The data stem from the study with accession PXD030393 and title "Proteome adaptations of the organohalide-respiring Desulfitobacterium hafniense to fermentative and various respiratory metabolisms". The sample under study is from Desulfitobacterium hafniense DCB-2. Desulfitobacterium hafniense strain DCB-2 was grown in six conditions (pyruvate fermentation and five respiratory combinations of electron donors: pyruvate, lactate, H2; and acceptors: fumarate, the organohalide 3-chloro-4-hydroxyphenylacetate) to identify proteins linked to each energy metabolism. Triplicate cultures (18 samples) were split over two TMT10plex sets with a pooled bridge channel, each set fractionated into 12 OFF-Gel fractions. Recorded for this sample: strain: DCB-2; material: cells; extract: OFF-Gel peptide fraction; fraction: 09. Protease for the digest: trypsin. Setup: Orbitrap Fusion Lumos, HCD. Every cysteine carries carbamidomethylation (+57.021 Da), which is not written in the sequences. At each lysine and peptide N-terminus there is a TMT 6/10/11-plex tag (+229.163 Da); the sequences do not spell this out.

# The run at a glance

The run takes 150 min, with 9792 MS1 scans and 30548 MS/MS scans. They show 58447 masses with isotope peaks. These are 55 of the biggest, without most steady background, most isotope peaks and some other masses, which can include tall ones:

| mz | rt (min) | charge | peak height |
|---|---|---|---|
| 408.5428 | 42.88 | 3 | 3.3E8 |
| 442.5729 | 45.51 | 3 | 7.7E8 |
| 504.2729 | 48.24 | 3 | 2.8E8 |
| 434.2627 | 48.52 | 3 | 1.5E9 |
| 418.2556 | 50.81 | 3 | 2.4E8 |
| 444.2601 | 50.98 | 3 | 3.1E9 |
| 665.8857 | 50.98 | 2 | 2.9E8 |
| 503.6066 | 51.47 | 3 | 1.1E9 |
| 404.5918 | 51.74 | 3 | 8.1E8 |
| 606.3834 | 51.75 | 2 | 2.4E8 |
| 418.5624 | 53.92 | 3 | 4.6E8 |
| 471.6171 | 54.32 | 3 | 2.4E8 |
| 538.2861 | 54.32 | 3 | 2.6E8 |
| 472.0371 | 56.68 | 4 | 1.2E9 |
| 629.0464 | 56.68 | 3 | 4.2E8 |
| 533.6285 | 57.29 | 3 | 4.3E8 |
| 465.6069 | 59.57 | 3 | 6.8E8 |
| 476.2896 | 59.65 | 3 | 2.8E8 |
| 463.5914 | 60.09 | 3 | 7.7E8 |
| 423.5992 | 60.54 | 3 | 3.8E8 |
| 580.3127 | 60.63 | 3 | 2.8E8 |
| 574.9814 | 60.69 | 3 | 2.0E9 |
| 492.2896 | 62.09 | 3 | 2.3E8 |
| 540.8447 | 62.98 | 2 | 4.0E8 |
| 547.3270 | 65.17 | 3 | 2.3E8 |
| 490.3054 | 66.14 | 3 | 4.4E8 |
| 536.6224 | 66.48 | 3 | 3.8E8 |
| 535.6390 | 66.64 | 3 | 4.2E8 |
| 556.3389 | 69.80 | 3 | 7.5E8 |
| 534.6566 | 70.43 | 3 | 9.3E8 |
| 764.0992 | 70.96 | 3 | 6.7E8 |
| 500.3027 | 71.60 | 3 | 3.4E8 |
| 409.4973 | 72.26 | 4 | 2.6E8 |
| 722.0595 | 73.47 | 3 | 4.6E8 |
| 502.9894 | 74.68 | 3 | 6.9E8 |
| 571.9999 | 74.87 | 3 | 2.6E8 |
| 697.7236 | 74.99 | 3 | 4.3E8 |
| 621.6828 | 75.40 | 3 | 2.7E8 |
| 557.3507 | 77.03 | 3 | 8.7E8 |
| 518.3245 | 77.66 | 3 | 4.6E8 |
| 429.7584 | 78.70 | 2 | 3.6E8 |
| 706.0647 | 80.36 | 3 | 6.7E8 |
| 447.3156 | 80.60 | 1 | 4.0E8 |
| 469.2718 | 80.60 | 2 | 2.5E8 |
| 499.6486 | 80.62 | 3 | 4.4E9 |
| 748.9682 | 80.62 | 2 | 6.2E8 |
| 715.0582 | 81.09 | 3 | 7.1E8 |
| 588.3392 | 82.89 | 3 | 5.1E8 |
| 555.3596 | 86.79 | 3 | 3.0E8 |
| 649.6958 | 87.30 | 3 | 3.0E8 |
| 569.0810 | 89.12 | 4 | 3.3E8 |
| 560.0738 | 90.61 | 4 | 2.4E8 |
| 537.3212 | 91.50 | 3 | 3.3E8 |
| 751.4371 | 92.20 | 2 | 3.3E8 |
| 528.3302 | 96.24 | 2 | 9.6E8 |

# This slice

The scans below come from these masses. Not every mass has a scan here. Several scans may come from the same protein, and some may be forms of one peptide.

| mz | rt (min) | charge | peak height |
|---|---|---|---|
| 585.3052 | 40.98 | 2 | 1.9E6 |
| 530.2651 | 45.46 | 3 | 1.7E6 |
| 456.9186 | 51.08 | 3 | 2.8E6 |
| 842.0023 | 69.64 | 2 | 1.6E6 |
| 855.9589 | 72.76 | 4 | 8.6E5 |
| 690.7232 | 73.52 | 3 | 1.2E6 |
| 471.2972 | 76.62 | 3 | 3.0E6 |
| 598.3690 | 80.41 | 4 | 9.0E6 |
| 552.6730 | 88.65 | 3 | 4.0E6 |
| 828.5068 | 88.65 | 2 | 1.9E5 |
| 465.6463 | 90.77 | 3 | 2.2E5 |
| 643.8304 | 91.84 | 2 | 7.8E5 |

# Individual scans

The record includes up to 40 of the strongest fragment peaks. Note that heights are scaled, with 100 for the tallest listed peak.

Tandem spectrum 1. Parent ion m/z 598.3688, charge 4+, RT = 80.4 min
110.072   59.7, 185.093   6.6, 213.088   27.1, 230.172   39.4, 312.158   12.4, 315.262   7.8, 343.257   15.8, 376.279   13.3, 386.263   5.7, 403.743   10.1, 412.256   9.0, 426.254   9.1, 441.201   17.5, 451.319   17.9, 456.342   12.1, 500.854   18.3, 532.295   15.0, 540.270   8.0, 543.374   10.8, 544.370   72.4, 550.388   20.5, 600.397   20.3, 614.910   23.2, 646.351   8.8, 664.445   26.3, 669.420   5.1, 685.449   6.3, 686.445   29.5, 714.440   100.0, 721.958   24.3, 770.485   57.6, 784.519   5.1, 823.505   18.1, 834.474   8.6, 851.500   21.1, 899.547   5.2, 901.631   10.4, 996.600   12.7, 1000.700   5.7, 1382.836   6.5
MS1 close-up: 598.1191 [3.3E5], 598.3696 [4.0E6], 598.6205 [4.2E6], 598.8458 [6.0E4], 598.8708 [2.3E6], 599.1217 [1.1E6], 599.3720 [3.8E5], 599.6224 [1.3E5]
Fragment ions: 376.279 is y1+ +K, 544.370 is y3+ +PA, 901.631 is y4+ +K, 451.319 is y4++, 1000.700 is y5+ +V, 500.854 is y5++, 550.388 is y6++ +V, 614.910 is y7++ +E, 664.445 is y8++ +V, 721.958 is y9++ +D, 770.485 is y10++ +P, 343.257 is b1+ +I, 456.342 is b2+ +L, 543.374 is b3+ +S, 600.397 is b4+ +G, 714.440 is b5+ +N, 851.500 is b6+ +H, 426.254 is b6++, 532.295 is b8++ +PD, 646.351 is b10++ +VE, 834.474 is b6-NH3+, 315.262 is a1+, 686.445 is a5+, 823.505 is a6+, 185.093 is internal PD-CO, 213.088 is internal PD, 312.158 is internal PDV, 441.201 is internal PDVE, 540.270 is internal PDVEV, 685.449 is internal EVVK, 110.072 is imm H, 230.172 is tag ion
First choice: ILSGNHPDVEVVKPAK
Estimated probability: 0.99

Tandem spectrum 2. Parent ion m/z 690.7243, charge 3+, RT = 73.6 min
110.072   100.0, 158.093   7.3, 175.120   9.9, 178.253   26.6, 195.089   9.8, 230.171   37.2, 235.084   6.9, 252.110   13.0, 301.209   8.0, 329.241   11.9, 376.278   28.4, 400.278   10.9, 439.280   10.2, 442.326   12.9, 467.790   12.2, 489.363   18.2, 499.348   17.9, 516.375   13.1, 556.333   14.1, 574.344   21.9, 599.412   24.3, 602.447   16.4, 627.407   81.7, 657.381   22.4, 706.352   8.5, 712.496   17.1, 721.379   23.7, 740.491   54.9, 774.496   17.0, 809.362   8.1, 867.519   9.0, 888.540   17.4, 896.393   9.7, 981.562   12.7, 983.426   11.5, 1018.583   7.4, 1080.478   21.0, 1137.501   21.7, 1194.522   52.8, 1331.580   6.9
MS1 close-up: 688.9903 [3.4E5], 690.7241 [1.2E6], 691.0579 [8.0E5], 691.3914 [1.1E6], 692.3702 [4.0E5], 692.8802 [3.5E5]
Fragment ions: 376.278 is y1+ +K, 489.363 is y2+ +I, 602.447 is y3+ +L, 774.496 is y5+ +GN[+0.9840], 888.540 is y6+ +N, 301.209 is b1+ +A, 400.278 is b2+ +V, 574.344 is b4+ +SS, 721.379 is b5+ +M[+15.9949], 556.333 is b4-H2O+, 657.381 is b5-CH4SO+, 867.519 is b7-CH4SO+, 981.562 is b8-CH4SO+, 110.072 is imm H, 230.171 is tag ion
First choice: AVSSM[+15.9949]PLNHNGN[+0.9840]LIK
Estimated probability: 0.90
Competing matches: AVSSM[+15.9949]PLNHN[+0.9840]GNLIK, 0.05
The fragments leave the site open.

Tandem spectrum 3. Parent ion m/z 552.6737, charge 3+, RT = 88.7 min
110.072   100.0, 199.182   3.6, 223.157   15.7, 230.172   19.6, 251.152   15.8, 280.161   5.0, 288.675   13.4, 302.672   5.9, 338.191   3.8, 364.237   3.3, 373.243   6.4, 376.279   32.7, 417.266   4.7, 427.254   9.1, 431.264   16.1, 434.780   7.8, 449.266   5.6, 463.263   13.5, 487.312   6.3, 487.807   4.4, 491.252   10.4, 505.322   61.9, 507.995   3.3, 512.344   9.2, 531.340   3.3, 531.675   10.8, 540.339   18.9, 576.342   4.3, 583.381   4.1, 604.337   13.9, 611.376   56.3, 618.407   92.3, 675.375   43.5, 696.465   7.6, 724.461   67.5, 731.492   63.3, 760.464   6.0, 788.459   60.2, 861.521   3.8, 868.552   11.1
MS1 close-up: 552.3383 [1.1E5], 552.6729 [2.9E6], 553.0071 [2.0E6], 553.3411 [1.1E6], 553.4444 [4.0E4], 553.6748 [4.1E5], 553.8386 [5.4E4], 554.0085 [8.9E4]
Fragment ions: 376.279 is y1+ +K, 505.322 is y2+ +E, 618.407 is y3+ +I, 731.492 is y4+ +L, 868.552 is y5+ +H, 434.780 is y5++, 583.381 is y8++ +IAL, 491.252 is b2+ +M[+15.9949]N, 604.337 is b3+ +I, 675.375 is b4+ +A, 788.459 is b5+ +L, 463.263 is b6++ +H, 576.342 is b8++ +LI, 487.312 is y2-H2O+, 427.254 is b2-CH4SO+, 540.339 is b3-CH4SO+, 611.376 is b4-CH4SO+, 724.461 is b5-CH4SO+, 861.521 is b6-CH4SO+, 760.464 is a5+, 531.340 is p-CH4SO+++, 223.157 is internal LH-CO, 251.152 is internal LH, 364.237 is internal LHL, 110.072 is imm H, 230.172 is tag ion
First choice: M[+15.9949]NIALHLIEK
Estimated probability: 0.99

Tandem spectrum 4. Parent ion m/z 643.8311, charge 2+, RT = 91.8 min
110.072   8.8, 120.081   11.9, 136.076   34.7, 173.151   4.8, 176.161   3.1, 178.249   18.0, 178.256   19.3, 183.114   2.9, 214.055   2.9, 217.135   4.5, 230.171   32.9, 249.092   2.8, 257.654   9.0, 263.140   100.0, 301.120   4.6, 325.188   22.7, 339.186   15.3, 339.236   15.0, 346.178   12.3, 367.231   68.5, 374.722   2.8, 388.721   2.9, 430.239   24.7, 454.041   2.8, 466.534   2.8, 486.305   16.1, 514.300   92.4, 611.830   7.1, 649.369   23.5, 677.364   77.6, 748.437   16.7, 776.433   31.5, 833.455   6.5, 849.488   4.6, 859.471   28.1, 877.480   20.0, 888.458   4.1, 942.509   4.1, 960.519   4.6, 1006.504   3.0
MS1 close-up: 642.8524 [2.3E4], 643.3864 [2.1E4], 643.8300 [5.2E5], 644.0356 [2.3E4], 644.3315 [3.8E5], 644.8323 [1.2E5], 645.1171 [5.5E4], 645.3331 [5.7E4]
Fragment ions: 263.140 is y2+ +PF, 367.231 is b1+ +H, 514.300 is b2+ +F, 677.364 is b3+ +Y, 776.433 is b4+ +V, 388.721 is b4++, 877.480 is b5+ +T, 346.178 is y3-CH4SO+, 859.471 is b5-H2O+, 430.239 is b5-H2O++, 960.519 is b6-CH4SO+, 1006.504 is b6-H2O+, 339.236 is a1+, 486.305 is a2+, 649.369 is a3+, 748.437 is a4+, 849.488 is a5+, 611.830 is p-CH4SO++, 249.092 is internal TM[+15.9949], 110.072 is imm H, 120.081 is imm F, 136.076 is imm Y, 230.171 is tag ion
First choice: HFYVTM[+15.9949]PF
Estimated probability: 0.99

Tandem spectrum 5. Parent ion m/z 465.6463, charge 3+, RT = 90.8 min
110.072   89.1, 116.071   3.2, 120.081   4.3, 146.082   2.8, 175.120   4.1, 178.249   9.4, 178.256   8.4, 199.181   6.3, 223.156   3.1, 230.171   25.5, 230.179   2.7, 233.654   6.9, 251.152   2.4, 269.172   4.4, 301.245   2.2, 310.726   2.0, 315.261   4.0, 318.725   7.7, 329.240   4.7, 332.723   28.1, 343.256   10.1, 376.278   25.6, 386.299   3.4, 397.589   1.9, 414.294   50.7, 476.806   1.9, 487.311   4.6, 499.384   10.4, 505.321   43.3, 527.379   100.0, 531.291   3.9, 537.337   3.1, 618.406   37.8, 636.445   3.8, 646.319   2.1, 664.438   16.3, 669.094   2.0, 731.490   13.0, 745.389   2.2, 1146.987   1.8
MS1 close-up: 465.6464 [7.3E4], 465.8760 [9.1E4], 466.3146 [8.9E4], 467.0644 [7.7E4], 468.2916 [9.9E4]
Relative to scan 3, this peptide measures about 261.08 Da lighter. Shared peaks include that scan's y1+, y2+, y3+ and y4+. Moved by the same mass, divided by the ion's charge: scan 3's b3+ to 343.256 (b1+ here), b4+ to 414.294 (b2+ here), b5+ to 527.379 (b3+ here), b6++ to 332.723 (b4++ here).
Fragment ions: 376.278 is y1+ +K, 505.321 is y2+ +E, 618.406 is y3+ +I, 731.490 is y4+ +L, 343.256 is b1+ +I, 414.294 is b2+ +A, 527.379 is b3+ +L, 664.438 is b4+ +H, 332.723 is b4++, 487.311 is y2-H2O+, 315.261 is a1+, 386.299 is a2+, 499.384 is a3+, 636.445 is a4+, 223.156 is internal LH-CO, 251.152 is internal LH, 110.072 is imm H, 230.171 is tag ion
First choice: IALHLIEK
Estimated probability: 0.99

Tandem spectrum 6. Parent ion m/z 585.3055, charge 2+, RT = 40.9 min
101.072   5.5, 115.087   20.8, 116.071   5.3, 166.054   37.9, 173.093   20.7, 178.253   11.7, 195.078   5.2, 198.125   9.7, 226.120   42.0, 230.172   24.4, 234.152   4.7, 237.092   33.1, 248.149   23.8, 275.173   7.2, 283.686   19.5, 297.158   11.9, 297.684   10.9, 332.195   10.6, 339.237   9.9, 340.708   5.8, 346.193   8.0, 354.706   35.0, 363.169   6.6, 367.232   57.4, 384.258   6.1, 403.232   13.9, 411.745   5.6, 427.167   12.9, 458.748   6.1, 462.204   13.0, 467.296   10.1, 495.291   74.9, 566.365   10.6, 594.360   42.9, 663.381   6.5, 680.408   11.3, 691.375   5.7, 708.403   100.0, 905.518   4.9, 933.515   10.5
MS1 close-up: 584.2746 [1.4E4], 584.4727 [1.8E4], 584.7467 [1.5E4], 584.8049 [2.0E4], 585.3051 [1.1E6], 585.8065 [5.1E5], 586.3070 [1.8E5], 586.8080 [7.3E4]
Fragment ions: 166.054 is y1+ +M[+15.9949], 237.092 is y2+ +A, 462.204 is y4+ +PQ, 367.232 is b1+ +H, 495.291 is b2+ +Q, 594.360 is b3+ +V, 708.403 is b4+ +N, 354.706 is b4++, 403.232 is b5++ +P, 933.515 is b6+ +Q, 173.093 is y2-CH4SO+, 691.375 is b4-NH3+, 346.193 is b4-NH3++, 458.748 is b6-NH3++, 339.237 is a1+, 467.296 is a2+, 566.365 is a3+, 680.408 is a4+, 905.518 is a6+, 198.125 is internal PQ-CO, 226.120 is internal PQ, 297.158 is internal PQA, 101.072 is imm Q, 230.172 is tag ion
First choice: HQVNPQAM[+15.9949]
Estimated probability: 0.99

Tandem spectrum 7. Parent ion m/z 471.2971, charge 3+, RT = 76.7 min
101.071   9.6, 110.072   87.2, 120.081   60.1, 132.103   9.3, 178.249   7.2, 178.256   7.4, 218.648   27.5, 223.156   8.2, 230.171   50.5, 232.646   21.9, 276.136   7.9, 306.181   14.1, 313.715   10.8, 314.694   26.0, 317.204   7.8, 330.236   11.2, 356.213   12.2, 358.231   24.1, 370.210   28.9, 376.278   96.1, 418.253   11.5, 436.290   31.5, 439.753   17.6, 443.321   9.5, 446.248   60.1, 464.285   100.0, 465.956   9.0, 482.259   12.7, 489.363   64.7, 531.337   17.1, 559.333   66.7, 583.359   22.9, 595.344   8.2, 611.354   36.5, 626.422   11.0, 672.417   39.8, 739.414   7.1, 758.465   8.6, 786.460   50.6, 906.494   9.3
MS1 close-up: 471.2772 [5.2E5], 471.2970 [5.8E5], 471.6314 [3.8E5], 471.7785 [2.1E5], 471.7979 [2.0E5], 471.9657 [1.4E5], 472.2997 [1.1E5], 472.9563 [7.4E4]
Fragment ions: 376.278 is y1+ +K, 489.363 is y2+ +I, 626.422 is y3+ +H, 313.715 is y3++, 317.204 is b1+ +S, 446.248 is b2+ +E, 559.333 is b3+ +L, 672.417 is b4+ +L, 786.460 is b5+ +N, 906.494 is b6-NH3+, 418.253 is a2+, 531.337 is a3+, 758.465 is a5+, 110.072 is imm H, 230.171 is tag ion
First choice: SELLNHIK
Estimated probability: 0.99

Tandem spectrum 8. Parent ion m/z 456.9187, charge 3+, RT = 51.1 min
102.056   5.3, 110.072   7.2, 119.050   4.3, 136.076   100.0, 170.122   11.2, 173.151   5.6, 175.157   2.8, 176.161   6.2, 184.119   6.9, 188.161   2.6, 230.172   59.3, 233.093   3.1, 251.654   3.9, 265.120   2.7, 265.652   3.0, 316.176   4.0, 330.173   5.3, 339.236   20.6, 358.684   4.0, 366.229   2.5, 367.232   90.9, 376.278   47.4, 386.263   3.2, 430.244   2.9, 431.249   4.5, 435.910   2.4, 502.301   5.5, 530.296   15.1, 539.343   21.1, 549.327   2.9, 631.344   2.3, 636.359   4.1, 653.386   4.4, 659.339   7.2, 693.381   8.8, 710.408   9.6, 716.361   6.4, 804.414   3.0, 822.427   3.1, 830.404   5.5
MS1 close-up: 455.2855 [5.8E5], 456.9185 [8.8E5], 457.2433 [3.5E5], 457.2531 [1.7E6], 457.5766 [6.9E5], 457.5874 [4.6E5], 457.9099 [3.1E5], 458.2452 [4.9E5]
Fragment ions: 376.278 is y1+ +K, 539.343 is y2+ +Y, 653.386 is y3+ +N, 710.408 is y4+ +G, 367.232 is b1+ +H, 184.119 is b1++, 530.296 is b2+ +Y, 265.652 is b2++, 659.339 is b3+ +E, 330.173 is b3++, 716.361 is b4+ +G, 358.684 is b4++, 830.404 is b5+ +N, 636.359 is y3-NH3+, 693.381 is y4-NH3+, 822.427 is y5-NH3+, 339.236 is a1+, 502.301 is a2+, 631.344 is a3+, 102.056 is imm E, 110.072 is imm H, 136.076 is imm Y, 230.172 is tag ion
First choice: HYEGNYK
Estimated probability: 0.99

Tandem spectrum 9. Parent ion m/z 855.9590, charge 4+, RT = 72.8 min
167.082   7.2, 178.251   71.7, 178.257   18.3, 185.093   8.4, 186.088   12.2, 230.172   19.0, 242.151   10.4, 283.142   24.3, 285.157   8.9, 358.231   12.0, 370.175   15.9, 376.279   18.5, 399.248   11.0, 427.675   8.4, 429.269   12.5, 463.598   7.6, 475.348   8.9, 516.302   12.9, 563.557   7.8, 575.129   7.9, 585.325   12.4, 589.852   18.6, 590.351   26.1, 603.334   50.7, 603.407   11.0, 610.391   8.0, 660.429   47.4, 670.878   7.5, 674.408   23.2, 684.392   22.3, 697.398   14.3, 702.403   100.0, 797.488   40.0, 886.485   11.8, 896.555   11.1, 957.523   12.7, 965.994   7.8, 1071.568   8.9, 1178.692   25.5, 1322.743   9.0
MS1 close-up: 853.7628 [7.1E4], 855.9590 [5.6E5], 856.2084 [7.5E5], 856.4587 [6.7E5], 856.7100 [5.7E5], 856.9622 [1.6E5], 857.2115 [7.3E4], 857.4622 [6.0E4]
Fragment ions: 376.279 is y1+ +K, 475.348 is y2+ +V, 603.407 is y3+ +Q, 660.429 is y4+ +G, 797.488 is y5+ +H, 399.248 is y5++, 896.555 is y6+ +V, 1178.692 is y9+ +PGQ, 589.852 is y9++, 1322.743 is y11+ +GS, 697.398 is y12++ +A, 358.231 is b1+ +Q, 429.269 is b2+ +A, 516.302 is b3+ +S, 603.334 is b4+ +S, 702.403 is b5+ +V, 886.485 is b7+ +PS, 957.523 is b8+ +A, 1071.568 is b9+ +N, 585.325 is b4-H2O+, 684.392 is b5-H2O+, 674.408 is a5+, 167.082 is internal PS-H2O, 185.093 is internal PS, 186.088 is internal AN, 242.151 is internal LQ, 283.142 is internal PGQ, 285.157 is internal QGV, 370.175 is internal PSAN, 230.172 is tag ion, 590.351 is y9++ iso1
First choice: QASSVPSANSGQESALQGVAGSPGQVHGQVK
Estimated probability: 0.99

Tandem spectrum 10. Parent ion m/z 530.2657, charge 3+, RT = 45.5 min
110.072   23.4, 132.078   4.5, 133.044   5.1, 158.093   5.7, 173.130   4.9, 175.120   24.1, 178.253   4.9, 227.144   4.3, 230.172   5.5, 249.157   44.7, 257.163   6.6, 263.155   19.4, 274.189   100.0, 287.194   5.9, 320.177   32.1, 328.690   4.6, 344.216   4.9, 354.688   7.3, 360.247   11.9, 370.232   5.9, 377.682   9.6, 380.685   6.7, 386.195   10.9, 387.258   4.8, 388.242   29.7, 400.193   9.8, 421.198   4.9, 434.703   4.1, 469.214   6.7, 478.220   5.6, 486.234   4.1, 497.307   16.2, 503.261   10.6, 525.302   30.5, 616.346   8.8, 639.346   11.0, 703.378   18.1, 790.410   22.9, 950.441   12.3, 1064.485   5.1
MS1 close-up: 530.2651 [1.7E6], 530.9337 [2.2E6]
Fragment ions: 175.120 is y1+ +R, 274.189 is y2+ +V, 503.261 is y4+ +ND, 616.346 is y5+ +L, 703.378 is y6+ +S, 790.410 is y7+ +S, 950.441 is y8+ +C, 1064.485 is y9+ +N, 287.194 is b1+ +G, 388.242 is b2+ +T, 525.302 is b3+ +H, 263.155 is b3++, 639.346 is b4+ +N, 320.177 is b4++, 400.193 is b5++ +C, 158.093 is y1-NH3+, 257.163 is y2-NH3+, 486.234 is y4-NH3+, 370.232 is b2-H2O+, 434.703 is b6-H2O++, 478.220 is b7-H2O++, 360.247 is a2+, 497.307 is a3+, 110.072 is imm H, 133.044 is imm C(cam), 230.172 is tag ion
First choice: GTHNCSSLNDVR
Estimated probability: 0.99

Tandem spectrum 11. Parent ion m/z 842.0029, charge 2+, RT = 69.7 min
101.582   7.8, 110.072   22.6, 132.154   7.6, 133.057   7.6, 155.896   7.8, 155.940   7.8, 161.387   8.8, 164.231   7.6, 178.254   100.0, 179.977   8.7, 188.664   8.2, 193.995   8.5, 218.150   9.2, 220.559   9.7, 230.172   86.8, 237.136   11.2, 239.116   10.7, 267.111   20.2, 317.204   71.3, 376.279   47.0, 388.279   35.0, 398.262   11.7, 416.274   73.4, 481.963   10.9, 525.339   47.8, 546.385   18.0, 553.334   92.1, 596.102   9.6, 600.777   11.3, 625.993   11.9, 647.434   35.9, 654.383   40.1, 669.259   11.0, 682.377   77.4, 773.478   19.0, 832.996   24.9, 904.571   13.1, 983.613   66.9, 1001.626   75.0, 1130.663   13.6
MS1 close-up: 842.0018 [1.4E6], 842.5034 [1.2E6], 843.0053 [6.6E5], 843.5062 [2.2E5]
Fragment ions: nothing assigned
First choice: unidentified

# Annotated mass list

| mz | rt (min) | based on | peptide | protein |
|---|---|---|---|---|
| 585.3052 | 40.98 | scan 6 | HQVNPQAM[+15.9949] | DNA-directed DNA polymerase (B8FY25) |
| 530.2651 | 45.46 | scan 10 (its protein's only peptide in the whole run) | GTHNCSSLNDVR | Transcriptional regulator, AraC family (B8FS00) (rests on one peptide) |
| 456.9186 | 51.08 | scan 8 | HYEGNYK | DNA-directed DNA polymerase (B8FY25) |
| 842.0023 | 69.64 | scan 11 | no label | - |
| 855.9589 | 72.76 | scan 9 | QASSVPSANSGQESALQGVAGSPGQVHGQVK | Pyruvate phosphate dikinase PEP/pyruvate-binding (B8FPE4) |
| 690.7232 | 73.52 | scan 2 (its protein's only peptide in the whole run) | AVSSM[+15.9949]PLNHNGN[+0.9840]LIK (site uncertain) | Peptidase M29 aminopeptidase II (B8FYK2) (rests on one peptide) |
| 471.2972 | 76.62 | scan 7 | SELLNHIK | Pyruvate phosphate dikinase PEP/pyruvate-binding (B8FPE4) |
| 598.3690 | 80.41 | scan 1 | ILSGNHPDVEVVKPAK | DNA-directed DNA polymerase (B8FY25) |
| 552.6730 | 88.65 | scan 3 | M[+15.9949]NIALHLIEK | DNA-directed DNA polymerase (B8FY25) |
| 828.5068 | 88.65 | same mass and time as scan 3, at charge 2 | M[+15.9949]NIALHLIEK | DNA-directed DNA polymerase (B8FY25) |
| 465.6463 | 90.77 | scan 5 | IALHLIEK | DNA-directed DNA polymerase (B8FY25) |
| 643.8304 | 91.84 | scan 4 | HFYVTM[+15.9949]PF | Pyruvate phosphate dikinase PEP/pyruvate-binding (B8FPE4) |

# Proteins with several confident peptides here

- Scans 1, 3, 5, 6 and 8: 5 peptides of DNA-directed DNA polymerase (Dhaf_0061, B8FY25). These scans cover residues 1-10, 61-76, 95-101 and 246-253 of its 282 residues.
- Scans 4, 7 and 9: 3 peptides of Pyruvate phosphate dikinase PEP/pyruvate-binding (Dhaf_1622, B8FPE4). These scans cover residues 140-147, 682-689 and 773-803 of its 891 residues.